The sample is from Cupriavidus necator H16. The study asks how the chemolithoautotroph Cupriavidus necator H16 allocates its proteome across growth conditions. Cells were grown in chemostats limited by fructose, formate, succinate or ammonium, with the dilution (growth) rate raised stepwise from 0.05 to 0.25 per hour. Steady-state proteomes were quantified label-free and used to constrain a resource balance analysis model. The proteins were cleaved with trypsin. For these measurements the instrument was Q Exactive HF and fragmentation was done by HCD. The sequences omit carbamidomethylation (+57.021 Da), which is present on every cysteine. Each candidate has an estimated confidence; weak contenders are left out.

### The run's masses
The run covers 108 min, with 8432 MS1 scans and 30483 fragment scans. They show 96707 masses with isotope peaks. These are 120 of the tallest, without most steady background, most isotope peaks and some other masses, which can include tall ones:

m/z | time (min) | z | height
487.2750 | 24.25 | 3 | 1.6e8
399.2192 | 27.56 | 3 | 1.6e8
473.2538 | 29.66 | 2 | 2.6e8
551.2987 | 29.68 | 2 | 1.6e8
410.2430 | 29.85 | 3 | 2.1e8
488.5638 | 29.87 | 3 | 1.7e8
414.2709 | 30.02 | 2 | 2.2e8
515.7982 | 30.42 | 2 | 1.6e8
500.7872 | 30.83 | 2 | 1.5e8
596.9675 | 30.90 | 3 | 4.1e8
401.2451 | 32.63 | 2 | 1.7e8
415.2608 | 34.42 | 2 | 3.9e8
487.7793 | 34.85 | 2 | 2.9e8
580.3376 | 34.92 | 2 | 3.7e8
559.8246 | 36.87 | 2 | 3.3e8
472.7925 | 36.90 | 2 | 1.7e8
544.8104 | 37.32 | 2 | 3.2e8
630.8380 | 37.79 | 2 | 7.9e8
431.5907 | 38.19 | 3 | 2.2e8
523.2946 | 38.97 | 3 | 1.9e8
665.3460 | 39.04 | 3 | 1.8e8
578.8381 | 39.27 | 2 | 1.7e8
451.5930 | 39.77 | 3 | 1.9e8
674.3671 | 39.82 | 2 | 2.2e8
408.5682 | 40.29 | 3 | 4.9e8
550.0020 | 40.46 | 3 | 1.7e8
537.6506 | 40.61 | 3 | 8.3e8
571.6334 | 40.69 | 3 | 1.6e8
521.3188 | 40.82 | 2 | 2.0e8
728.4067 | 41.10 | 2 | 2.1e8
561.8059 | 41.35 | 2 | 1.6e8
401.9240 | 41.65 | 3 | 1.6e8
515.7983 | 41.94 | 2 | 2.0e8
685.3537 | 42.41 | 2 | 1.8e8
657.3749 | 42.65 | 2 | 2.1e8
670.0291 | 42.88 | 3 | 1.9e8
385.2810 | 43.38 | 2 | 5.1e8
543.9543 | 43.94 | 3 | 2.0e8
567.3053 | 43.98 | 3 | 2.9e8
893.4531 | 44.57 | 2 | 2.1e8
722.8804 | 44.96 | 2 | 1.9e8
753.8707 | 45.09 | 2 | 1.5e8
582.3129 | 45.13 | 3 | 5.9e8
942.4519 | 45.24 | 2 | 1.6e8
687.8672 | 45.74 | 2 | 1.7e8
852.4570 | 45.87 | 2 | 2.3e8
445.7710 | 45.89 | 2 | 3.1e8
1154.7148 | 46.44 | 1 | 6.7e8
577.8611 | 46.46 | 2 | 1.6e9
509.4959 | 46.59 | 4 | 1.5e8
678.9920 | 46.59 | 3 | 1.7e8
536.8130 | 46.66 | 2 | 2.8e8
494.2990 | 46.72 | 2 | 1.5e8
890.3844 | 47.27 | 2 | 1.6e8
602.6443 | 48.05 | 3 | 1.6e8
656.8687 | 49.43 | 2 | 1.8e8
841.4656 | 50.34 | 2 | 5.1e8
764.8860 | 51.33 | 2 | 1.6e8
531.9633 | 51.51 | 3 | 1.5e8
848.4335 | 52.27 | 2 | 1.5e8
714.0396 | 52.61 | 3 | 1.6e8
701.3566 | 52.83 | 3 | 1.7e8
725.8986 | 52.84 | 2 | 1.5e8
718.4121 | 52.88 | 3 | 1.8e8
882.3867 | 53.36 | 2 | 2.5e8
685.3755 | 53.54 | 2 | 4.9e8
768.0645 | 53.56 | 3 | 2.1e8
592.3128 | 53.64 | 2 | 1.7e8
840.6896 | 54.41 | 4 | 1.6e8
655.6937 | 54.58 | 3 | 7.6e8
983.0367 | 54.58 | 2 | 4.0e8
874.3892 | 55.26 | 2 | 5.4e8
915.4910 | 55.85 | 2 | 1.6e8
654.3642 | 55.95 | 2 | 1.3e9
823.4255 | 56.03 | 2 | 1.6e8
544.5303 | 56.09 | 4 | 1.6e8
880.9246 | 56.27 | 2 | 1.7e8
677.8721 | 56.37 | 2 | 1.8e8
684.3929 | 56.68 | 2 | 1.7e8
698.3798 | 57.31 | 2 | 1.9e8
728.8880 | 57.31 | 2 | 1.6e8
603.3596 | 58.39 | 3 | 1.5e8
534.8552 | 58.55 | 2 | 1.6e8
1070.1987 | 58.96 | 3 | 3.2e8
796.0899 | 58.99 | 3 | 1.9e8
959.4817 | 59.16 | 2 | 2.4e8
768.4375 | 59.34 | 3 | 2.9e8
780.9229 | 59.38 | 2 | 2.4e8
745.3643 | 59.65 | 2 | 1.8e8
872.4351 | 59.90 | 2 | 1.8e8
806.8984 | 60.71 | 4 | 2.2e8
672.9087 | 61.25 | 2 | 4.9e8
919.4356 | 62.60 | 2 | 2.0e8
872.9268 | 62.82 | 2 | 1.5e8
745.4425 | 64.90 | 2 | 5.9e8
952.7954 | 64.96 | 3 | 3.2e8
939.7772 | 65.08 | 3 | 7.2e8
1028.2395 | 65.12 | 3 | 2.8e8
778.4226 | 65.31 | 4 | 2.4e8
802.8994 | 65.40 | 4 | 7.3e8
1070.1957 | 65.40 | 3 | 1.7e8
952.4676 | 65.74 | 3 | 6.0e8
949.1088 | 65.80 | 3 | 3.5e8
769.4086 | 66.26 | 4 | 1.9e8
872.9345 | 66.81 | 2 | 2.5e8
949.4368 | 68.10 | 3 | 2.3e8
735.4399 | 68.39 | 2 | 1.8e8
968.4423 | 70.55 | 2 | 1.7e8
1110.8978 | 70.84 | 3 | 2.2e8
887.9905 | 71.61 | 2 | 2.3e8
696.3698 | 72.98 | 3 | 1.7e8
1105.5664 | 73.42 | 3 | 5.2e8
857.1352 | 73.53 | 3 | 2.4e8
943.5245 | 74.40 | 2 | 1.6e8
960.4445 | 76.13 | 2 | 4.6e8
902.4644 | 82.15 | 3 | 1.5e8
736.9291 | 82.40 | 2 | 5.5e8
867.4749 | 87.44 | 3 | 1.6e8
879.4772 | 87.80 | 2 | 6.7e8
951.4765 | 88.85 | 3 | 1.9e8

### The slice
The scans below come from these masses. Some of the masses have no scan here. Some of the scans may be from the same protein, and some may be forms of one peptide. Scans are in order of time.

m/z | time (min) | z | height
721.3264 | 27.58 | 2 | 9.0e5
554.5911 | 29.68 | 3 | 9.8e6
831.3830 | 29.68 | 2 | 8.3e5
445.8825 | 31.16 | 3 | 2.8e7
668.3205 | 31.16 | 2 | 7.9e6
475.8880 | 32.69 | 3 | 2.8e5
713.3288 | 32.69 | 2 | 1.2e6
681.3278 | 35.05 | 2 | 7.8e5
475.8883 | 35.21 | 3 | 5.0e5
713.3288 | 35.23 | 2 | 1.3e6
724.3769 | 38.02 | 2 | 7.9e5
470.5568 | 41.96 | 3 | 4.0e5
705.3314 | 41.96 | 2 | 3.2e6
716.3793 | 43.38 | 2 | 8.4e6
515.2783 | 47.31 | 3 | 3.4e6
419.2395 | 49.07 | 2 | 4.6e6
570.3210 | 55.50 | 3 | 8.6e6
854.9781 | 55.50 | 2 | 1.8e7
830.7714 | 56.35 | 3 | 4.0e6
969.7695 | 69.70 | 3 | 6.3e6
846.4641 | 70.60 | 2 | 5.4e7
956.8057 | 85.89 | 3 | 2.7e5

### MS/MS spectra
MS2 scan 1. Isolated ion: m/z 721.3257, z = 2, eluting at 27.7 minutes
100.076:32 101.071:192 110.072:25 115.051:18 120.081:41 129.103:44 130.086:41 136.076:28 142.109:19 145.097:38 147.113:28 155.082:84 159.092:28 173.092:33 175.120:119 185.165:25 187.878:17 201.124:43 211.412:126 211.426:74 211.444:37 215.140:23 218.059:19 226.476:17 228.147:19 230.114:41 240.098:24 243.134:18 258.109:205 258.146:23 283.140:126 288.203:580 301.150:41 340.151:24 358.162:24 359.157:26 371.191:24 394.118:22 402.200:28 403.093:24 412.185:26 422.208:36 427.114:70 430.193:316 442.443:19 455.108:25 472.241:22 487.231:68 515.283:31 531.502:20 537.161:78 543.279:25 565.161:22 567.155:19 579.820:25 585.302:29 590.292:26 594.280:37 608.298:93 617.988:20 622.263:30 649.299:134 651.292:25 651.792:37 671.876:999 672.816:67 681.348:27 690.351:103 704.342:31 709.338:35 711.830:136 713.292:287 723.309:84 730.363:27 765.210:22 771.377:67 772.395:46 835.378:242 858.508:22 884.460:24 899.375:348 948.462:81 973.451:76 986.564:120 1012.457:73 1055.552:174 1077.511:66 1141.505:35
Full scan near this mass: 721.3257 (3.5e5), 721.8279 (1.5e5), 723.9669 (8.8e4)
Likeliest peptide: ATQEIWGSM[Oxidation]M[Oxidation]QK
How sure: 99%
Protein: DUF2059 domain-containing protein (H16_A0790, Q0KDI4)
Explained peaks: 899.375 (y7), 430.193 (b4), 713.292 (y6), 835.378 (y7-CH4SO), 101.071 (immonium Q), 649.299 (y6-CH4SO), 283.140 (b3-H2O), 155.082 (b2-H2O), 948.462 (y8-CH4SO), 1012.457 (y8), 1077.511 (y9-CH4SO), 129.103 (y1-H2O), 130.086 (y1-NH3), 301.150 (b3), 145.097 (a2), 422.208 (y3), 1141.505 (y9), 173.092 (b2), 515.283 (a5), 159.092 (immonium W), 147.113 (y1), 402.200 (a4), 412.185 (b4-H2O), 359.157 (internal TQE), 543.279 (b5), 371.191 (internal QEI), 258.146 (y2-NH3), 472.241 (internal TQEI)

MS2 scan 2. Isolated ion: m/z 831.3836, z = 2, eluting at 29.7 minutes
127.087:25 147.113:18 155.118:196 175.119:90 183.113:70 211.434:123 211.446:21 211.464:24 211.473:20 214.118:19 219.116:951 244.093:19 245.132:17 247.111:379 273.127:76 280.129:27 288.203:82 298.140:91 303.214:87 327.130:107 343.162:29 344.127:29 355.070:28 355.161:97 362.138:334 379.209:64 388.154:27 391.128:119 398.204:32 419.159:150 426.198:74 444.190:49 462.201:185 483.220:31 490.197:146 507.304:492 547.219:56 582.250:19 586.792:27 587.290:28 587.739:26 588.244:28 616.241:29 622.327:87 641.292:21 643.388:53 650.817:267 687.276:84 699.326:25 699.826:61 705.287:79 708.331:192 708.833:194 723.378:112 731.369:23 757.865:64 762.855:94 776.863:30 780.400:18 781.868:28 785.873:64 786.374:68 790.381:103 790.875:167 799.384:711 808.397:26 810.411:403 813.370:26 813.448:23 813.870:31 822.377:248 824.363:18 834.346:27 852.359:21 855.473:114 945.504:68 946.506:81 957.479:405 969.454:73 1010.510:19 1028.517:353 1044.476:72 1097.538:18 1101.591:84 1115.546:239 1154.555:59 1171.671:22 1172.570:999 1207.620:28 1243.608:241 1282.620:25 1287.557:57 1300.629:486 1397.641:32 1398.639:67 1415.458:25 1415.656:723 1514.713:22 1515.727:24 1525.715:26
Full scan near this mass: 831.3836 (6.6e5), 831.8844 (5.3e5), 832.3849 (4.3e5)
Likeliest peptide: M[Oxidation]VDGAGSAFSTDGFRK
How sure: 99%
Protein: DUF2059 domain-containing protein (H16_A0790, Q0KDI4)
Explained peaks: 1172.570 (y11), 219.116 (a2), 1415.656 (y14), 799.384 (parent-CH4SO++), 507.304 (y4), 1300.629 (y13), 957.479 (y8), 810.411 (y7), 247.111 (b2), 1028.517 (y9), 362.138 (b3), 650.817 (y13++), 822.377 (parent-H2O++), 1243.608 (y12), 1115.546 (y10), 708.833 (y14++ 13C), 708.331 (y14++), 462.201 (a5), 419.159 (b4), 490.197 (b5), 723.378 (y6), 355.161 (b4-CH4SO), 298.140 (b3-CH4SO), 303.214 (y2), 622.327 (y5), 687.276 (b8-H2O), 705.287 (b8), 426.198 (b5-CH4SO), 183.113 (b2-CH4SO), 1398.639 (y14-NH3), 757.865 (y15++), 1154.555 (y11-H2O), 547.219 (b6), 1397.641 (y14-H2O), 483.220 (b6-CH4SO), 344.127 (b3-H2O), 343.162 (internal VDGA), 616.241 (b7-H2O), 587.290 (y11++ 13C), 586.792 (y11++), 834.346 (b9-H2O), 699.326 (y14-H2O++), 1282.620 (y13-H2O), 1515.727 (y15 13C), 1514.713 (y15), 641.292 (b8-CH4SO), 852.359 (b9), 1010.510 (y9-H2O), 244.093 (internal DGA), 147.113 (y1), 824.363 (a9), 1097.538 (y10-H2O)

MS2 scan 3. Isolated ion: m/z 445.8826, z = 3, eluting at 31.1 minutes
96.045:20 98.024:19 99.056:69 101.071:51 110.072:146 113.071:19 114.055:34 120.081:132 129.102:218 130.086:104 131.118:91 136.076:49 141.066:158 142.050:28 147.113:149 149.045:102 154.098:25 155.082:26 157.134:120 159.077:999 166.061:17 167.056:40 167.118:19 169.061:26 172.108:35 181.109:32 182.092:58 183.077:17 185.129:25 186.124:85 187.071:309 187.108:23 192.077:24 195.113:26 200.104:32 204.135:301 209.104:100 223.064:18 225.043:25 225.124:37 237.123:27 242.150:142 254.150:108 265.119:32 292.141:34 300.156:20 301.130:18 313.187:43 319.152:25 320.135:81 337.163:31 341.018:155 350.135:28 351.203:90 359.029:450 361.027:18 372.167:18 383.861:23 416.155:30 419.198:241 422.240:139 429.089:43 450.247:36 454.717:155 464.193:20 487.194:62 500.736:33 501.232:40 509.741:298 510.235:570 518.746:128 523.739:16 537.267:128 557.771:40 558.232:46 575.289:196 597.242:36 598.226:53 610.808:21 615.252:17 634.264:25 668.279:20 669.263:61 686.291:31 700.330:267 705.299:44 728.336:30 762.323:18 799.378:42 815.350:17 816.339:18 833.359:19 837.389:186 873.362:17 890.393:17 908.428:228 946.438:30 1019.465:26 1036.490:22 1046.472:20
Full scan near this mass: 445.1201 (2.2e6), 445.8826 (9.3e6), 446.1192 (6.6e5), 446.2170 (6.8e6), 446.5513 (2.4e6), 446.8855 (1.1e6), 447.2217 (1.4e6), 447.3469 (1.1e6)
Likeliest peptide: DAIQAHYDAFGK
How sure: 99%
Protein: DUF2059 domain-containing protein (H16_A0790, Q0KDI4)
Explained peaks: 159.077 (a2), 510.235 (y9-NH3++), 187.071 (b2), 204.135 (y2), 509.741 (y9-H2O++), 700.330 (y6), 419.198 (y7++), 908.428 (y8), 129.102 (y1-H2O), 575.289 (y10++), 837.389 (y7), 454.717 (y8++), 147.113 (y1), 110.072 (immonium H), 242.150 (internal IQ), 422.240 (y4), 120.081 (immonium F), 518.746 (y9++), 537.267 (y5), 157.134 (internal AI-CO), 130.086 (y1-NH3), 209.104 (internal AH), 351.203 (y3), 186.124 (y2-H2O), 487.194 (internal AHYD), 101.071 (immonium Q), 136.076 (immonium Y), 313.187 (internal AIQ), 799.378 (b7), 450.247 (internal IQAH), 172.108 (internal QA-CO), 181.109 (internal AH-CO), 200.104 (internal QA), 337.163 (internal QAH), 416.155 (internal HYD), 350.135 (internal YDA), 1019.465 (y9-NH3), 169.061 (b2-H2O), 185.129 (internal AI), 187.108 (y2-NH3), 383.861 (y10+++), 1036.490 (y9), 610.808 (y11++), 300.156 (b3), 301.130 (internal HY), 372.167 (internal AHY)

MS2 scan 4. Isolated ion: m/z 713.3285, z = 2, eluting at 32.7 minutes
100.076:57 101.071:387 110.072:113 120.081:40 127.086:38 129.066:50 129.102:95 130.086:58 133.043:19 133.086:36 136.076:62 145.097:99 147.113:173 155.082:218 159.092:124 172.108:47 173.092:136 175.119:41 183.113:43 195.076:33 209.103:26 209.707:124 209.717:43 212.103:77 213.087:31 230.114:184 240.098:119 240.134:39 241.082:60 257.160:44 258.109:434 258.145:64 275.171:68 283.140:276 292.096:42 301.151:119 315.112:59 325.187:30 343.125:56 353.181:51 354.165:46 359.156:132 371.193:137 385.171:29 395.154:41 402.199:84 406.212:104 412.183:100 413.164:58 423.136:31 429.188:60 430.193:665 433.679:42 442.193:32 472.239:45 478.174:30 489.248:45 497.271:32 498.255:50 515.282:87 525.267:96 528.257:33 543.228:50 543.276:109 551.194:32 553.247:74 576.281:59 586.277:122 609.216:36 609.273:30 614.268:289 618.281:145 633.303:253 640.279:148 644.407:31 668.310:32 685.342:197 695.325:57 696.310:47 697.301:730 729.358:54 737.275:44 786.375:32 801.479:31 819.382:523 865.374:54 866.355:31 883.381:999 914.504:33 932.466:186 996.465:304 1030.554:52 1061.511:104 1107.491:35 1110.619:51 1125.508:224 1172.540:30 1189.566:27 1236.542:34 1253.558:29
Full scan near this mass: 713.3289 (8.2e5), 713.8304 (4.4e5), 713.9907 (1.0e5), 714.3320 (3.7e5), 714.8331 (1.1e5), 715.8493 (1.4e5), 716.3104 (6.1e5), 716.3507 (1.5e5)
Against scan 1, the neutral mass is about 15.99 Da lighter. Shared peaks include scan 1's b2, b3, b4, b5 and y1. Moved by the same mass: scan 1's y3 to 406.212, y6 to 697.301, y7 to 883.381, y8 to 996.465, y9 to 1125.508.
Likeliest peptide: ATQEIWGSM[Oxidation]MQK
How sure: 95%
Protein: DUF2059 domain-containing protein (H16_A0790, Q0KDI4)
Explained peaks: 883.381 (y7), 697.301 (y6), 430.193 (b4), 819.382 (y7-CH4SO), 258.109 (internal QE), 101.071 (immonium Q), 996.465 (y8), 283.140 (b3-H2O), 633.303 (y6-CH4SO), 1125.508 (y9), 155.082 (b2-H2O), 932.466 (y8-CH4SO), 230.114 (internal TQ), 147.113 (y1), 640.279 (y5), 618.281 (y10-H2O++), 371.193 (internal QEI), 173.092 (b2), 359.156 (internal TQE), 159.092 (immonium W), 301.151 (b3), 240.098 (internal QE-H2O), 543.276 (b5), 406.212 (y3), 1061.511 (y9-CH4SO), 412.183 (b4-H2O), 145.097 (a2), 525.267 (b5-H2O), 129.102 (y1-H2O), 515.282 (a5), 402.199 (a4), 212.103 (internal TQ-H2O), 553.247 (y4), 275.171 (y2), 258.145 (y2-NH3), 576.281 (y5-CH4SO), 130.086 (y1-NH3), 413.164 (b4-NH3), 865.374 (y7-H2O), 729.358 (b6), 353.181 (internal QEI-H2O), 472.239 (internal TQEI), 489.248 (y4-CH4SO), 257.160 (y2-H2O), 433.679 (y7-NH3++), 292.096 (internal GSM[Oxidation]), 1107.491 (y9-H2O), 1236.542 (y10-NH3), 786.375 (b7), 442.193 (y7++), 866.355 (y7-NH3), 423.136 (internal GSM[Oxidation]M), 478.174 (internal WGSM[Oxidation]), 1253.558 (y10), 1189.566 (y10-CH4SO)

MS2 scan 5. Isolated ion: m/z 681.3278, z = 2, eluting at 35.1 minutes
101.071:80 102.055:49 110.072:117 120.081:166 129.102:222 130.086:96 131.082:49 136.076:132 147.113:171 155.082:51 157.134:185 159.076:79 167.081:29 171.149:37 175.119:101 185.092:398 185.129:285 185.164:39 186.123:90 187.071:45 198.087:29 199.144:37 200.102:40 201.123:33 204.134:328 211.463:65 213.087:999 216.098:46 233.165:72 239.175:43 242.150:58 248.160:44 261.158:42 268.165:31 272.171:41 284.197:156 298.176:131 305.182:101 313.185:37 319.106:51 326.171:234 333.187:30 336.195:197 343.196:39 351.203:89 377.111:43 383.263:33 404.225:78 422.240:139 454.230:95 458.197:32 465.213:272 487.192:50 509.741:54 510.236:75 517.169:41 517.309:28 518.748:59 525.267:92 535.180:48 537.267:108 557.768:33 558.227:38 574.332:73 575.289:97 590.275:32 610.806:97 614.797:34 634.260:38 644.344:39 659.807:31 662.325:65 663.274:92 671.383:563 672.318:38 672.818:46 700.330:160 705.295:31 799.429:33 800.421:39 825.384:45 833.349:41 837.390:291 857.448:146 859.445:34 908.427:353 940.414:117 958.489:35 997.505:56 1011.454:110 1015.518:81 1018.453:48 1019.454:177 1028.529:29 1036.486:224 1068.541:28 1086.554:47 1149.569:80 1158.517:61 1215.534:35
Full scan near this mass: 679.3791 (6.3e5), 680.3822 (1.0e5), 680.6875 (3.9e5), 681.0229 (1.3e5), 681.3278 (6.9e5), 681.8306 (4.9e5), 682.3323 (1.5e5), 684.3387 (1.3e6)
Compared with scan 3, the neutral mass is about 26.02 Da heavier. The peaks in common include that scan's y5, y6, y7, y8, y9, y9++, y10++ and y11++. Shifted by that mass: that scan's b2 to 213.087, b3 to 326.171, b7 to 825.384.
Likeliest peptide: [Delta:H(2)C(2)]-DAIQAHYDAFGK
How sure: 85%
Other contenders: none of these 15%
Protein: DUF2059 domain-containing protein (H16_A0790, Q0KDI4)
Explained peaks: 213.087 (b2), 185.092 (a2), 908.427 (y8), 204.134 (y2), 837.390 (y7), 185.129 (internal AI), 326.171 (b3), 1036.486 (y9), 129.102 (y1-H2O), 157.134 (internal AI-CO), 1019.454 (y9-NH3), 147.113 (y1), 120.081 (immonium F), 700.330 (y6), 422.240 (y4), 136.076 (immonium Y), 298.176 (a3), 940.414 (b8), 110.072 (immonium H), 1011.454 (b9), 537.267 (y5), 575.289 (y10++), 610.806 (y11++), 130.086 (y1-NH3), 454.230 (b4), 525.267 (b5), 186.123 (y2-H2O), 351.203 (y3), 1149.569 (y10), 101.071 (immonium Q), 159.076 (internal DA-CO), 510.236 (y9-NH3++), 662.325 (b6), 1158.517 (b10), 518.748 (y9++), 242.150 (internal IQ), 509.741 (y9-H2O++), 487.192 (internal AHYD), 672.818 (parent-NH3++), 187.071 (internal DA), 825.384 (b7), 200.102 (internal QA), 672.318 (parent-H2O++), 313.185 (internal AIQ), 1215.534 (b11)

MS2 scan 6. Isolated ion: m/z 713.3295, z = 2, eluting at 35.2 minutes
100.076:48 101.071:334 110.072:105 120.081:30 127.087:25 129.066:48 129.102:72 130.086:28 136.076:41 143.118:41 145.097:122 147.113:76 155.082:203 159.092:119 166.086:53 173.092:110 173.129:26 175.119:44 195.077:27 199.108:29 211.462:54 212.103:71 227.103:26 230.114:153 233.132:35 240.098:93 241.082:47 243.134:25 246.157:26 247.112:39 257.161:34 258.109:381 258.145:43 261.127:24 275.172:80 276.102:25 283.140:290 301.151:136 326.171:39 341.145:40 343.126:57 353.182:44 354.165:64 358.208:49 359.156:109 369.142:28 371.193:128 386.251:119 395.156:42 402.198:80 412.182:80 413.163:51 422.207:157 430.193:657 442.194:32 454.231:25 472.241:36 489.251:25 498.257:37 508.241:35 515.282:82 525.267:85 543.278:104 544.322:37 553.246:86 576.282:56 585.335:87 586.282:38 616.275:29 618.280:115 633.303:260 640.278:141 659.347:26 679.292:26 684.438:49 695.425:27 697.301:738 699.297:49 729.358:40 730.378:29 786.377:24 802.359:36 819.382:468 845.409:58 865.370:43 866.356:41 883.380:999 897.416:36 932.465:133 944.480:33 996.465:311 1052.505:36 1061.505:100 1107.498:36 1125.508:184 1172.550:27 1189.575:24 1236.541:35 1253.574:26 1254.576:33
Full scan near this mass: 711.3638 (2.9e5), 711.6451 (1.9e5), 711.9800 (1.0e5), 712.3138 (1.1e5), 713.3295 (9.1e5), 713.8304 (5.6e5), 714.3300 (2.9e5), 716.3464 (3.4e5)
Same precursor as scan 4, but 3 min later. A modification may sit on another residue here, which would move the fragments between the two sites. Shared peaks include that scan's y4, y5, y6, y7, y7++, y8, y9 and y10.
Likeliest peptide: ATQEIWGSMM[Oxidation]QK
How sure: 98%
Protein: DUF2059 domain-containing protein (H16_A0790, Q0KDI4)
Explained peaks: 883.380 (y7), 697.301 (y6), 430.193 (b4), 819.382 (y7-CH4SO), 258.109 (internal QE), 101.071 (immonium Q), 996.465 (y8), 283.140 (b3-H2O), 633.303 (y6-CH4SO), 155.082 (b2-H2O), 1125.508 (y9), 422.207 (y3), 230.114 (internal TQ), 640.278 (y5), 301.151 (b3), 932.465 (y8-CH4SO), 371.193 (internal QEI), 145.097 (a2), 159.092 (immonium W), 618.280 (y10-H2O++), 173.092 (b2), 359.156 (internal TQE), 543.278 (b5), 1061.505 (y9-CH4SO), 240.098 (internal QE-H2O), 553.246 (y4), 525.267 (b5-H2O), 515.282 (a5), 275.172 (y2), 402.198 (a4), 412.182 (b4-H2O), 147.113 (y1), 129.102 (y1-H2O), 212.103 (internal TQ-H2O), 576.282 (y5-CH4SO), 413.163 (b4-NH3), 358.208 (y3-CH4SO), 353.182 (internal QEI-H2O), 865.370 (y7-H2O), 258.145 (y2-NH3), 866.356 (y7-NH3), 341.145 (internal TQE-H2O), 729.358 (b6), 1107.498 (y9-H2O), 472.241 (internal TQEI), 1236.541 (y10-NH3), 257.161 (y2-H2O), 1254.576 (y10 13C), 442.194 (y7++), 130.086 (y1-NH3), 679.292 (y6-H2O), 1253.574 (y10), 489.251 (y4-CH4SO), 276.102 (internal M[Oxidation]Q), 243.134 (internal EI), 1189.575 (y10-CH4SO), 786.377 (b7)

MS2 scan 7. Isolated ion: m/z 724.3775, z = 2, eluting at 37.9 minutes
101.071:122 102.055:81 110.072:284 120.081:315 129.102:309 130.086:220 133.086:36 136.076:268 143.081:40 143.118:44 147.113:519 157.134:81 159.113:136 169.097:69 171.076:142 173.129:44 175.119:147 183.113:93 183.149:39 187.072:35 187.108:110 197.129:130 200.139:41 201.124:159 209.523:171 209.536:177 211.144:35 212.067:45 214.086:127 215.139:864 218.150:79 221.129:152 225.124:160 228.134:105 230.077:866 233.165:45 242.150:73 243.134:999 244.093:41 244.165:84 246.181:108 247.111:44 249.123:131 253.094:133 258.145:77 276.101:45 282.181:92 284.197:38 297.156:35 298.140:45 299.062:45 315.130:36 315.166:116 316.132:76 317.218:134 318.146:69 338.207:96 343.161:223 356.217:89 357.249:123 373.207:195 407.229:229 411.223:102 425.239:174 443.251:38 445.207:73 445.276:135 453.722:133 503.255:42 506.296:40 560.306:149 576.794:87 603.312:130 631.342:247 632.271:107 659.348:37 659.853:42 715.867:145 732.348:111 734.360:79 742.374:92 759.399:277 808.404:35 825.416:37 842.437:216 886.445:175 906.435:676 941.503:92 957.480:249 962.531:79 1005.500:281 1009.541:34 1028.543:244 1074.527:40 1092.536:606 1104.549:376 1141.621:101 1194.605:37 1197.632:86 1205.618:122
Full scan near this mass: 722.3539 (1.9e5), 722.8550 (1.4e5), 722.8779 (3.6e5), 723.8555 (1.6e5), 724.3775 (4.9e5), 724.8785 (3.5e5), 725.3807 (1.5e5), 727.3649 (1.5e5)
Likeliest peptide: ELLSVM[Oxidation]QADQAVK
How sure: 99%
Protein: DUF2059 domain-containing protein (H16_A0790, Q0KDI4)
Explained peaks: 243.134 (b2), 215.139 (a2), 906.435 (y8), 1092.536 (y10), 147.113 (y1), 129.102 (y1-H2O), 1005.500 (y9), 759.399 (y7), 631.342 (y6), 1028.543 (y10-CH4SO), 130.086 (y1-NH3), 842.437 (y8-CH4SO), 425.239 (b4-H2O), 225.124 (b2-H2O), 201.124 (internal LS), 560.306 (y5), 715.867 (parent-NH3++), 159.113 (internal SV-CO), 445.276 (y4), 317.218 (y3), 453.722 (y8++), 603.312 (y11++), 101.071 (immonium Q), 1205.618 (y11), 187.108 (internal SV), 246.181 (y2), 1141.621 (y11-CH4SO), 338.207 (b3-H2O), 183.113 (internal LS-H2O), 941.503 (y9-CH4SO), 742.374 (y7-NH3), 356.217 (b3), 102.055 (a1), 445.207 (y8-NH3++), 169.097 (internal SV-H2O), 276.101 (internal M[Oxidation]Q), 247.111 (internal VM[Oxidation]), 173.129 (internal LS-CO), 503.255 (y9++), 659.853 (y12++), 244.093 (internal DQ), 1074.527 (y10-H2O), 443.251 (b4), 315.130 (internal QAD), 187.072 (internal AD)

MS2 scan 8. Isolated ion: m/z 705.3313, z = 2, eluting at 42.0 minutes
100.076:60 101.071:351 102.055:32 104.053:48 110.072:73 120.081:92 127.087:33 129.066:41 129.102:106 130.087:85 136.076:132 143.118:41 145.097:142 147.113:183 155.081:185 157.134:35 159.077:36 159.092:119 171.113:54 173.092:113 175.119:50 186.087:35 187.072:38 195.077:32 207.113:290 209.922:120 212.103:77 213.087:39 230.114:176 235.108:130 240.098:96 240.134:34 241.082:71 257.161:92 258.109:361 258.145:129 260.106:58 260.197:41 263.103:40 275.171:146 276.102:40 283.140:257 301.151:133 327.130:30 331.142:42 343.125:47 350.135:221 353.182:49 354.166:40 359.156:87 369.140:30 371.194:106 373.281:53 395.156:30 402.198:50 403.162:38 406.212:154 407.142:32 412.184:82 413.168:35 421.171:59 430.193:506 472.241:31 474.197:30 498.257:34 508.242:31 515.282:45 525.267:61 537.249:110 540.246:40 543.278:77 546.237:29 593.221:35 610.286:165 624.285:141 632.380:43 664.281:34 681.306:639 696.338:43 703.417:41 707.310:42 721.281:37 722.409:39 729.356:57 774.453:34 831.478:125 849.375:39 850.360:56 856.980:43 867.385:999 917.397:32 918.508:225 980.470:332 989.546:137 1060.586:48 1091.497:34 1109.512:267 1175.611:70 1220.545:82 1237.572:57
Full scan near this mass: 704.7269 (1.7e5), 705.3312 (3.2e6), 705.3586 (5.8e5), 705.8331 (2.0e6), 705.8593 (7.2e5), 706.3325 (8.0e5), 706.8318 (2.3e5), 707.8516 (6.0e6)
Compared with scan 4, this peptide measures about 15.99 Da lighter. Shared peaks include that scan's b2, b3, b4, b5, b6, y1, y2 and y3. Moved by the same mass: scan 4's y4 to 537.249, y5 to 624.285, y6 to 681.306, y7 to 867.385, y8 to 980.470.
Likeliest peptide: ATQEIWGSMMQK
How sure: 99%
Protein: DUF2059 domain-containing protein (H16_A0790, Q0KDI4)
Explained peaks: 867.385 (y7), 681.306 (y6), 430.193 (b4), 258.109 (internal QE), 101.071 (immonium Q), 980.470 (y8), 1109.512 (y9), 283.140 (b3-H2O), 155.081 (b2-H2O), 147.113 (y1), 230.114 (internal TQ), 610.286 (y10-H2O++), 406.212 (y3), 275.171 (y2), 145.097 (a2), 624.285 (y5), 301.151 (b3), 258.145 (y2-NH3), 159.092 (immonium W), 173.092 (b2), 537.249 (y4), 129.102 (y1-H2O), 371.194 (internal QEI), 240.098 (internal QE-H2O), 257.161 (y2-H2O), 359.156 (internal TQE), 130.087 (y1-NH3), 412.184 (b4-H2O), 1220.545 (y10-NH3), 543.278 (b5), 212.103 (internal TQ-H2O), 525.267 (b5-H2O), 260.106 (internal MQ), 1237.572 (y10), 729.356 (b6), 850.360 (y7-NH3), 402.198 (a4), 353.182 (internal QEI-H2O), 104.053 (immonium M), 515.282 (a5), 331.142 (internal WGS), 276.102 (internal GSM), 849.375 (y7-H2O), 413.168 (b4-NH3), 664.281 (y6-NH3), 1091.497 (y9-H2O), 102.055 (immonium E), 407.142 (internal GSMM), 472.241 (internal TQEI)
Apparently also in the isolation window: SFDAASGAACVIIK (2+, m/z 705.36): 235.108 (b2), 260.197 (y2), 350.135 (b3), 373.281 (y3), 421.171 (b4), 632.380 (y5), 703.417 (y6), 774.453 (y7), 831.478 (y8), 918.508 (y9), 989.546 (y10), 1060.586 (y11), 1175.611 (y12)

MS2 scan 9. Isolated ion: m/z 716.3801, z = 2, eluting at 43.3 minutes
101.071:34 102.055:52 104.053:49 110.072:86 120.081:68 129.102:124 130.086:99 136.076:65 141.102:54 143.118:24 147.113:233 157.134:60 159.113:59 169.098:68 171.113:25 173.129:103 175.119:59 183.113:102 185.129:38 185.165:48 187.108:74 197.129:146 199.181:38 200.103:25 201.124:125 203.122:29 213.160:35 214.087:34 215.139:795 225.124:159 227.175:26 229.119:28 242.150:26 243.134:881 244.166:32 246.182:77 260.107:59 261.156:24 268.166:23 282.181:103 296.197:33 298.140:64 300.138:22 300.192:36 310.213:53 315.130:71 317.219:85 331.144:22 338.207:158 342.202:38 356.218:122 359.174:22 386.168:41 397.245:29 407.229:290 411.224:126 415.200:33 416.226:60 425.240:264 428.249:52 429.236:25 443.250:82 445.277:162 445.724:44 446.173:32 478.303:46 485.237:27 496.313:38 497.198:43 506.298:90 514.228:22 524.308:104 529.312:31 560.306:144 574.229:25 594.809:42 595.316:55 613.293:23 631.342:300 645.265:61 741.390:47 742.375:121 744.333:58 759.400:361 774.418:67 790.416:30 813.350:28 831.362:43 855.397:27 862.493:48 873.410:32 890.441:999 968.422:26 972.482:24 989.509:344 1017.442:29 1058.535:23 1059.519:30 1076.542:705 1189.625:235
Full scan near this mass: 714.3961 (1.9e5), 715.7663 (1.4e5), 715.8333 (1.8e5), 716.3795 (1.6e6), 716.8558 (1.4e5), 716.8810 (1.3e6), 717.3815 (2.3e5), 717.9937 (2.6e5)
Compared with scan 7, this peptide measures about 15.99 Da lighter. Shared peaks include scan 7's b4, y1, y2, y3, y4, y5, y6 and y7. Moved by the same mass, divided by the ion's charge: that scan's y8 to 890.441, y8++ to 445.724, y9 to 989.509, y10 to 1076.542, y11 to 1189.625.
Likeliest peptide: ELLSVMQADQAVK
How sure: 99%
Protein: DUF2059 domain-containing protein (H16_A0790, Q0KDI4)
Explained peaks: 890.441 (y8), 243.134 (b2), 215.139 (a2), 1076.542 (y10), 759.400 (y7), 989.509 (y9), 631.342 (y6), 425.240 (b4-H2O), 1189.625 (y11), 147.113 (y1), 445.277 (y4), 225.124 (b2-H2O), 338.207 (b3-H2O), 560.306 (y5), 201.124 (internal LS), 129.102 (y1-H2O), 356.218 (b3), 742.375 (y7-NH3), 524.308 (b5-H2O), 173.129 (internal LS-CO), 183.113 (internal LS-H2O), 130.086 (y1-NH3), 317.219 (y3), 443.250 (b4), 246.182 (y2), 187.108 (internal SV), 315.130 (internal QAD), 169.098 (internal SV-H2O), 159.113 (internal SV-CO), 260.107 (internal MQ), 595.316 (y11++), 428.249 (y4-NH3), 102.055 (a1), 104.053 (immonium M), 741.390 (y7-H2O), 445.724 (y8++), 386.168 (internal ADQA), 199.181 (internal LL-CO), 300.192 (y3-NH3), 101.071 (immonium Q), 873.410 (y8-NH3), 446.173 (internal MQAD), 1059.519 (y10-NH3), 227.175 (internal LL), 200.103 (internal QA), 171.113 (internal AV), 143.118 (internal AV-CO), 972.482 (y9-NH3), 1058.535 (y10-H2O), 359.174 (internal VMQ), 331.144 (internal MQA)

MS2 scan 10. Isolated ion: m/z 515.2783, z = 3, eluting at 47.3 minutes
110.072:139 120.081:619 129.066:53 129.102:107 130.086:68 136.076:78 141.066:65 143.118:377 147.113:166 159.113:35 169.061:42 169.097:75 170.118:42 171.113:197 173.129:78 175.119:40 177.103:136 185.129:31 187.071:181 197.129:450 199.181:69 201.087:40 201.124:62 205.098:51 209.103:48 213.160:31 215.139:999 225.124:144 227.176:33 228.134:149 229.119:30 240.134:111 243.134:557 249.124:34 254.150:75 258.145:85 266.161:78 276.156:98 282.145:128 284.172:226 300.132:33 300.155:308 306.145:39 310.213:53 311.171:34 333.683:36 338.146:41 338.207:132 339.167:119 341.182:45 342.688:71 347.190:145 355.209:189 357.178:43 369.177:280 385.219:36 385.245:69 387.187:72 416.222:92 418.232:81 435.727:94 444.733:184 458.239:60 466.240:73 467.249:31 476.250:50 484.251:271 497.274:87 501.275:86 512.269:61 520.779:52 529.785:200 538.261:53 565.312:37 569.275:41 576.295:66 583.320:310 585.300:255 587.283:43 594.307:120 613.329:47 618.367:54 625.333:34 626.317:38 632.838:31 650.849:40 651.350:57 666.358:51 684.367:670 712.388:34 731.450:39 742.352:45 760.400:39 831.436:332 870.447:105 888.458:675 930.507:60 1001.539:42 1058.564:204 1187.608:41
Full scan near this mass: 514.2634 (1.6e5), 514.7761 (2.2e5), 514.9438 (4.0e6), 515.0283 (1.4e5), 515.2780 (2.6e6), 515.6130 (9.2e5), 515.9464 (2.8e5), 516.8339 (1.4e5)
Likeliest peptide: ELLEGLGFTVEAHK via the M+1 peak
How sure: 99%
Protein: M20/M25/M40 family metallo-hydrolase (H16_A3588, Q0K5S5)
Explained peaks: 215.139 (a2), 888.458 (y8), 684.367 (y6), 120.081 (immonium F), 243.134 (b2), 143.118 (internal GL-CO), 831.436 (y7), 583.320 (y5), 300.155 (internal LEG), 484.251 (y4), 585.300 (y11-H2O++), 284.172 (y2), 1058.564 (y10), 529.785 (y10++), 171.113 (internal GL), 355.209 (y3), 444.733 (y8++), 187.071 (internal EG), 147.113 (y1), 228.134 (internal GLG), 225.124 (b2-H2O), 110.072 (immonium H), 177.103 (internal GF-CO), 338.207 (b3-H2O), 282.145 (internal LEG-H2O), 594.307 (y11++), 129.102 (y1-H2O), 870.447 (y8-H2O), 435.727 (y8-H2O++), 416.222 (y7++), 501.275 (y9++), 266.161 (y2-H2O), 173.129 (internal TV-CO), 466.240 (y4-H2O), 342.688 (y6++), 199.181 (internal LL-CO), 130.086 (y1-NH3), 201.124 (internal TV), 651.350 (y12++ 13C), 520.779 (y10-H2O++), 205.098 (internal GF), 666.358 (y6-H2O), 209.103 (internal AH), 357.178 (internal EGLG), 169.061 (internal EG-H2O), 1001.539 (y9), 338.146 (internal EAH), 1187.608 (y11), 201.087 (internal EA), 650.849 (y12++), 306.145 (internal GFT), 565.312 (y5-H2O), 333.683 (y6-H2O++), 249.124 (internal FT), 712.388 (b7), 227.176 (internal LL), 467.249 (b4-H2O), 229.119 (internal VE)

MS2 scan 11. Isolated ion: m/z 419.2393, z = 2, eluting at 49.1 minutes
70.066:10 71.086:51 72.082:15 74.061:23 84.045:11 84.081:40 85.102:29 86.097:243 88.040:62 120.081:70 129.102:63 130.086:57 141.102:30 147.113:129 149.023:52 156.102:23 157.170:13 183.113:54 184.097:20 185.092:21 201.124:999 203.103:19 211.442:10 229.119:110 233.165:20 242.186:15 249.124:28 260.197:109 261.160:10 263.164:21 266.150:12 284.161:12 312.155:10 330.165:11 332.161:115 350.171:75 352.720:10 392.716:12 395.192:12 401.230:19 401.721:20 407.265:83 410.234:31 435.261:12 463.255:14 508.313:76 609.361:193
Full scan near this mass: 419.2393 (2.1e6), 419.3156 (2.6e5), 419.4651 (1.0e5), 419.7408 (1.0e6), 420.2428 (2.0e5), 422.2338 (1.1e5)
Likeliest peptide: DLTTFLK
How sure: 99%
Protein: DUF2059 domain-containing protein (H16_A0790, Q0KDI4)
Explained peaks: 201.124 (a2), 86.097 (immonium L/I), 609.361 (y5), 147.113 (y1), 332.161 (internal TTF-H2O), 229.119 (b2), 260.197 (y2), 407.265 (y3), 508.313 (y4), 350.171 (internal TTF), 120.081 (immonium F), 129.102 (y1-H2O), 88.040 (a1), 130.086 (y1-NH3), 84.081 (immonium K-NH3), 410.234 (parent-H2O++), 249.124 (internal TF), 74.061 (immonium T), 185.092 (internal TT-H2O), 233.165 (internal FL-CO), 203.103 (internal TT), 242.186 (y2-H2O), 463.255 (internal LTTF), 330.165 (b3), 352.720 (y6-H2O++), 312.155 (b3-H2O), 261.160 (internal FL)

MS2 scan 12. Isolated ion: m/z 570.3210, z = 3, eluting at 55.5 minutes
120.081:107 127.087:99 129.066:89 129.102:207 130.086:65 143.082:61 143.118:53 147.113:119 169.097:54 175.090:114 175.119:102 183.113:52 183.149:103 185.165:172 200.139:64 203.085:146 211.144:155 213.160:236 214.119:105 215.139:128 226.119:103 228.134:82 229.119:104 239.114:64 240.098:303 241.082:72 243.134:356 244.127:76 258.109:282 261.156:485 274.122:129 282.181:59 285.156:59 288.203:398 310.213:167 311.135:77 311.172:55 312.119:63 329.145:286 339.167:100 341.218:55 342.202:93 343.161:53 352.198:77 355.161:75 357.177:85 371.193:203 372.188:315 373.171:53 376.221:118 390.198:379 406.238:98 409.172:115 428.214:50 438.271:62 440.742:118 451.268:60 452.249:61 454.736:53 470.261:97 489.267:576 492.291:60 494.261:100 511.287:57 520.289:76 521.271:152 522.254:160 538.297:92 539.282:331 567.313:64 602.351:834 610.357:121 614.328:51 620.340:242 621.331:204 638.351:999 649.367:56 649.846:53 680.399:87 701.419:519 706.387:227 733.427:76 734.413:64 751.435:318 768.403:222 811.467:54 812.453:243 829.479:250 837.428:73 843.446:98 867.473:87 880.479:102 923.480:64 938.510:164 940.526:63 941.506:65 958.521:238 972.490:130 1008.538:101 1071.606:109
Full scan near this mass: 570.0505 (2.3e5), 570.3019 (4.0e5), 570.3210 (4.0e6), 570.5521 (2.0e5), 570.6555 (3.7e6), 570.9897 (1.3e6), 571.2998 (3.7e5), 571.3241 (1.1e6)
Likeliest peptide: QEAPLVLEQVLVENK
How sure: 99%
Protein: DUF2059 domain-containing protein (H16_A0790, Q0KDI4)
Explained peaks: 638.351 (b6), 602.351 (y5), 489.267 (y4), 701.419 (y6), 261.156 (y2), 390.198 (y3), 243.134 (internal LE), 539.282 (b5), 751.435 (b7), 372.188 (y3-H2O), 240.098 (b2-H2O), 329.145 (b3), 258.109 (b2), 829.479 (y7), 812.453 (y7-NH3), 620.340 (b6-H2O), 958.521 (y8), 213.160 (internal LV), 129.102 (y1-H2O), 621.331 (b6-NH3), 371.193 (internal LEQ), 185.165 (internal LV-CO), 310.213 (internal PLV), 522.254 (b5-NH3), 211.144 (internal PL), 521.271 (b5-H2O), 215.139 (internal LE-CO), 610.357 (a6), 147.113 (y1), 409.172 (b4-NH3), 1071.606 (y9), 229.119 (internal VE), 183.149 (internal PL-CO), 880.479 (b8), 1008.538 (b9), 339.167 (internal EQV-H2O), 406.238 (y7-H2O++), 470.261 (internal VLEQ), 342.202 (internal VLE), 680.399 (internal PLVLEQ), 357.177 (internal EQV), 228.134 (internal QV), 311.135 (b3-H2O), 733.427 (b7-H2O), 244.127 (y2-NH3), 241.082 (b2-NH3), 130.086 (y1-NH3), 200.139 (internal QV-CO), 734.413 (b7-NH3), 312.119 (b3-NH3), 282.181 (internal APL), 511.287 (a5), 341.218 (internal QVL), 811.467 (y7-H2O), 169.097 (internal AP), 343.161 (internal VEN), 373.171 (y3-NH3)

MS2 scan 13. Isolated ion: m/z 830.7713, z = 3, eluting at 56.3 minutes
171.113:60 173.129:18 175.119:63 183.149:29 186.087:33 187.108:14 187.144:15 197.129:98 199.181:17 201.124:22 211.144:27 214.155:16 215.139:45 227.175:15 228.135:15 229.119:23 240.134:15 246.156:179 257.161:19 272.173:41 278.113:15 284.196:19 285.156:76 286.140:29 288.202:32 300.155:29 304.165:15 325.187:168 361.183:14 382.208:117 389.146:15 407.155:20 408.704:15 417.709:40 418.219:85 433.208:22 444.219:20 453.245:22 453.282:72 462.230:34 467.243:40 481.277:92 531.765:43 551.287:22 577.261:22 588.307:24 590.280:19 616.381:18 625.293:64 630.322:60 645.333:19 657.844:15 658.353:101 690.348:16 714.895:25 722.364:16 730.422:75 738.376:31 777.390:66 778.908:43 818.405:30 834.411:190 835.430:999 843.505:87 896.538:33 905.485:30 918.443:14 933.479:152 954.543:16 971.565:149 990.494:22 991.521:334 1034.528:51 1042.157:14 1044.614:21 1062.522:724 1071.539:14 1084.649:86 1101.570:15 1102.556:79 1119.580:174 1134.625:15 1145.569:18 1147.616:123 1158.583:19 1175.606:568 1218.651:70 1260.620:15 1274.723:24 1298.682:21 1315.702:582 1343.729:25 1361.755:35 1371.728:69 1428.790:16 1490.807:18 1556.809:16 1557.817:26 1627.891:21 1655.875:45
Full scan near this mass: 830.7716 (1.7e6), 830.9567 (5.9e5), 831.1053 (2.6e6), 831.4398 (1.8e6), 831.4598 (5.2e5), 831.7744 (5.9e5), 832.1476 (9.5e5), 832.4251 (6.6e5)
Likeliest peptide: SRAESVFGVEIPVQGVPLYTDAR
How sure: 99%
Protein: M20/M25/M40 family metallo-hydrolase (H16_A3588, Q0K5S5)
Explained peaks: 835.430 (y7), 1062.522 (b10), 1315.702 (y12), 1175.606 (b11), 991.521 (y9), 834.411 (b8), 246.156 (y2), 1119.580 (y10), 325.187 (internal PVQ), 933.479 (b9), 1147.616 (a11), 382.208 (internal PVQG), 658.353 (y12++), 197.129 (internal PV), 481.277 (internal PVQGV), 418.219 (y7++), 1102.556 (y10-NH3), 285.156 (internal VQG), 1218.651 (y11), 1371.728 (b13), 777.390 (b7), 625.293 (y5), 175.119 (y1), 630.322 (b6), 1034.528 (a10), 1655.875 (b16), 778.908 (b15++), 531.765 (b10++), 467.243 (b9++), 417.709 (b8++), 462.230 (y4), 186.087 (internal QG), 738.376 (y6), 818.405 (y7-NH3), 905.485 (a9), 286.140 (internal GVE), 183.149 (internal IP-CO), 211.144 (internal IP), 1557.817 (y14), 1343.729 (a13), 714.895 (y13++), 588.307 (b11++), 229.119 (internal VE), 201.124 (internal VE-CO), 551.287 (y10-H2O++), 433.208 (internal FGVE), 1627.891 (a16), 1298.682 (y12-NH3), 444.219 (b4), 590.280 (internal PLYTD), 1556.809 (b15), 1428.790 (y13), 1101.570 (y10-H2O), 228.135 (internal VQ), 408.704 (b8-H2O++), 304.165 (internal VFG), 361.183 (y3), 187.108 (internal SV)

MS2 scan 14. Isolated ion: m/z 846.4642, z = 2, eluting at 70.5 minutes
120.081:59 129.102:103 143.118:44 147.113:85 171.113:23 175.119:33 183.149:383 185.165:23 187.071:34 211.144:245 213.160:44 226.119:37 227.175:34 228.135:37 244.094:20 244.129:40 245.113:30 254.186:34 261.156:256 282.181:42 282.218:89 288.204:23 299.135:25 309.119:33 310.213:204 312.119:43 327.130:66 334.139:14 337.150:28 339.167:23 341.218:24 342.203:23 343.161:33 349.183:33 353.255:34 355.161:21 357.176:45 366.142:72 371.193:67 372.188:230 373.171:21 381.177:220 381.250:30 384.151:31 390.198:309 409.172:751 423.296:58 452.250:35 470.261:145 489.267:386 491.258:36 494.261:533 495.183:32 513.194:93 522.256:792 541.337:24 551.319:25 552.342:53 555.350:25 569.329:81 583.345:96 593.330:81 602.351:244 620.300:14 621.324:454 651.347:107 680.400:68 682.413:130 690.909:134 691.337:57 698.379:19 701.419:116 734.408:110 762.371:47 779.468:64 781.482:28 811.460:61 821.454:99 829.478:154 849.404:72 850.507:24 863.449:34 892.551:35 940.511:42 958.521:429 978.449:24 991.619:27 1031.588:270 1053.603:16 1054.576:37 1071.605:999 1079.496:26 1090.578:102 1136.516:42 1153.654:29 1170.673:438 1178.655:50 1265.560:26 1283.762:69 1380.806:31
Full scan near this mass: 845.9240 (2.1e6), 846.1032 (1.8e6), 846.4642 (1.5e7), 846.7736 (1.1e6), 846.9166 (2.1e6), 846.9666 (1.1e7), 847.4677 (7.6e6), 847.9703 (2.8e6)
Against scan 12, this peptide measures about 17.03 Da lighter. Shared peaks include scan 12's y2, y3, y4, y5, y6, y7, y8 and y9. Moved by the same mass: scan 12's b3 to 312.119, b5 to 522.256, b6 to 621.324, b7 to 734.408, b8 to 863.449.
Likeliest peptide: [Gln->pyro-Glu]-QEAPLVLEQVLVENK
How sure: 99%
Protein: DUF2059 domain-containing protein (H16_A0790, Q0KDI4)
Explained peaks: 1071.605 (y9), 522.256 (b5), 409.172 (b4), 494.261 (a5), 621.324 (b6), 1170.673 (y10), 958.521 (y8), 489.267 (y4), 183.149 (internal PL-CO), 390.198 (y3), 261.156 (y2), 211.144 (internal PL), 602.351 (y5), 372.188 (y3-H2O), 381.177 (a4), 310.213 (internal PLV), 829.478 (y7), 470.261 (internal VLEQ), 690.909 (y12++), 701.419 (y6), 734.408 (b7), 129.102 (y1-H2O), 1090.578 (b10), 147.113 (y1), 593.330 (a6), 1283.762 (y11), 680.400 (internal PLVLEQ), 371.193 (internal LEQ), 811.460 (y7-H2O), 423.296 (internal PLVL), 552.342 (internal PLVLE), 357.176 (internal EQV), 213.160 (internal LV), 312.119 (b3), 282.181 (internal APL), 940.511 (y8-H2O), 244.129 (y2-NH3), 228.135 (internal QV), 1054.576 (y9-NH3), 863.449 (b8), 343.161 (internal VEN), 1380.806 (y12), 381.250 (internal APLV), 1153.654 (y10-NH3), 341.218 (internal QVL), 339.167 (internal EQV-H2O), 185.165 (internal LV-CO), 342.203 (internal VLE), 373.171 (y3-NH3), 244.094 (internal EN), 1053.603 (y9-H2O)

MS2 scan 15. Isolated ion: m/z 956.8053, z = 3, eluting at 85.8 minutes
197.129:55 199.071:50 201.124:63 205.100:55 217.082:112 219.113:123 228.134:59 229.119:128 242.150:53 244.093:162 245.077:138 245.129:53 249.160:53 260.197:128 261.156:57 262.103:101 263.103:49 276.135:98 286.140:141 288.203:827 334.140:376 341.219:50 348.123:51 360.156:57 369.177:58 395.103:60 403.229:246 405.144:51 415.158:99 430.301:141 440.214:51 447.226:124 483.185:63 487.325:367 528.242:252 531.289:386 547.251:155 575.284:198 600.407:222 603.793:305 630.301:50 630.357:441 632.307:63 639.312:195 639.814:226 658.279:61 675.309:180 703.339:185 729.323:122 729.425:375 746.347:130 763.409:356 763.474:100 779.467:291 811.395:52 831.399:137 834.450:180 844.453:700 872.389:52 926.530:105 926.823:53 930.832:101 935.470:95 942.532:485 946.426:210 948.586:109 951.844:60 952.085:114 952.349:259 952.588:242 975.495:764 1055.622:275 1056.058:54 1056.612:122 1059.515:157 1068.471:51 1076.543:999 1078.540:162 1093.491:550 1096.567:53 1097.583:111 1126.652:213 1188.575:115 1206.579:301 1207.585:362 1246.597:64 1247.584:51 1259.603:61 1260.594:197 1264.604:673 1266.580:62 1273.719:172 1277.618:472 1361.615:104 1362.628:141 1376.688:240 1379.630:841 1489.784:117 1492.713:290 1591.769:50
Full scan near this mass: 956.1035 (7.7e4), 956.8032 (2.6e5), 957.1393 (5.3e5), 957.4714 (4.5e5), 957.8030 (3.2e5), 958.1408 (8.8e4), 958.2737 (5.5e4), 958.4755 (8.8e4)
Likeliest peptide: AFDLQQQDFLAVIDGMTMDVVQDIR
How sure: 99%
Protein: Putative phytoene synthase (H16_B2206, Q0JZ36)
Explained peaks: 1076.543 (y9), 1379.630 (y12), 288.203 (y2), 975.495 (y8), 844.453 (y7), 1264.604 (y11), 1093.491 (b9), 1277.618 (b11), 630.357 (y5), 531.289 (y4), 334.140 (b3), 729.425 (y6), 1207.585 (y10), 1206.579 (b10), 1492.713 (y13), 403.229 (y3), 1376.688 (b12), 946.426 (b8), 575.284 (b5), 1260.594 (b11-NH3), 703.339 (b6), 244.093 (internal QD), 1059.515 (y9-NH3), 1362.628 (y12-H2O 13C), 286.140 (internal IDG), 831.399 (b7), 229.119 (internal DL), 447.226 (b4), 219.113 (b2), 1489.784 (b13), 1188.575 (b10-H2O), 1361.615 (y12-H2O), 1246.597 (y11-H2O), 201.124 (internal DL-CO), 1259.603 (b11-H2O), 228.134 (internal VQ), 242.150 (internal LQ), 348.123 (internal TMD), 405.144 (internal DGMT), 1247.584 (y11-NH3), 1591.769 (y14), 263.103 (internal FD)

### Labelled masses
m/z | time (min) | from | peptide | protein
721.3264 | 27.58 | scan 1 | ATQEIWGSM[Oxidation]M[Oxidation]QK | DUF2059 domain-containing protein (Q0KDI4)
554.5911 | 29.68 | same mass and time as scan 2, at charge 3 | M[Oxidation]VDGAGSAFSTDGFRK | DUF2059 domain-containing protein (Q0KDI4)
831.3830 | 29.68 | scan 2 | M[Oxidation]VDGAGSAFSTDGFRK | DUF2059 domain-containing protein (Q0KDI4)
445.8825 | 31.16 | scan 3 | DAIQAHYDAFGK | DUF2059 domain-containing protein (Q0KDI4)
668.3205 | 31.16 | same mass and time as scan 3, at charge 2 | DAIQAHYDAFGK | DUF2059 domain-containing protein (Q0KDI4)
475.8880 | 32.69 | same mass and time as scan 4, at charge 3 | ATQEIWGSM[Oxidation]MQK | DUF2059 domain-containing protein (Q0KDI4)
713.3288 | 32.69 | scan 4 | ATQEIWGSM[Oxidation]MQK | DUF2059 domain-containing protein (Q0KDI4)
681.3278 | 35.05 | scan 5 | [Delta:H(2)C(2)]-DAIQAHYDAFGK | DUF2059 domain-containing protein (Q0KDI4)
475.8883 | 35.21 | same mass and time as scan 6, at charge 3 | ATQEIWGSMM[Oxidation]QK | DUF2059 domain-containing protein (Q0KDI4)
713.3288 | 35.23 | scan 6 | ATQEIWGSMM[Oxidation]QK | DUF2059 domain-containing protein (Q0KDI4)
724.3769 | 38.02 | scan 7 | ELLSVM[Oxidation]QADQAVK | DUF2059 domain-containing protein (Q0KDI4)
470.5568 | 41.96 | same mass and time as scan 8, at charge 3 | ATQEIWGSMMQK | DUF2059 domain-containing protein (Q0KDI4)
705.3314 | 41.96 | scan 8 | ATQEIWGSMMQK | DUF2059 domain-containing protein (Q0KDI4)
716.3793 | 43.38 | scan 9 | ELLSVMQADQAVK | DUF2059 domain-containing protein (Q0KDI4)
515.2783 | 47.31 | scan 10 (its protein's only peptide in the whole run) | ELLEGLGFTVEAHK via the M+1 peak | M20/M25/M40 family metallo-hydrolase (Q0K5S5) (rests on one peptide)
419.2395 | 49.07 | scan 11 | DLTTFLK | DUF2059 domain-containing protein (Q0KDI4)
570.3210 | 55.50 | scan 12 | QEAPLVLEQVLVENK | DUF2059 domain-containing protein (Q0KDI4)
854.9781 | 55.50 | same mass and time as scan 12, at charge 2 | QEAPLVLEQVLVENK | DUF2059 domain-containing protein (Q0KDI4)
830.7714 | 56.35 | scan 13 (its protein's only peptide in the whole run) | SRAESVFGVEIPVQGVPLYTDAR | M20/M25/M40 family metallo-hydrolase (Q0K5S5) (rests on one peptide)
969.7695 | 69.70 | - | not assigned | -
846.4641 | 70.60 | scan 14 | [Gln->pyro-Glu]-QEAPLVLEQVLVENK | DUF2059 domain-containing protein (Q0KDI4)
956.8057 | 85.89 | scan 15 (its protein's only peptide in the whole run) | AFDLQQQDFLAVIDGMTMDVVQDIR | Putative phytoene synthase (Q0JZ36) (rests on one peptide)

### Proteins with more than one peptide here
- Scans 1, 2, 3, 4, 5, 6, 7, 8, 9, 11, 12 and 14: 6 peptides of DUF2059 domain-containing protein (H16_A0790, Q0KDI4). These scans cover residues 37-49, 61-75, 98-125, 134-140 and 154-165 of its 187 residues.
- Scans 10 and 13: 2 peptides of M20/M25/M40 family metallo-hydrolase (H16_A3588, Q0K5S5). These scans cover residues 53-66 and 348-370 of its 422 residues.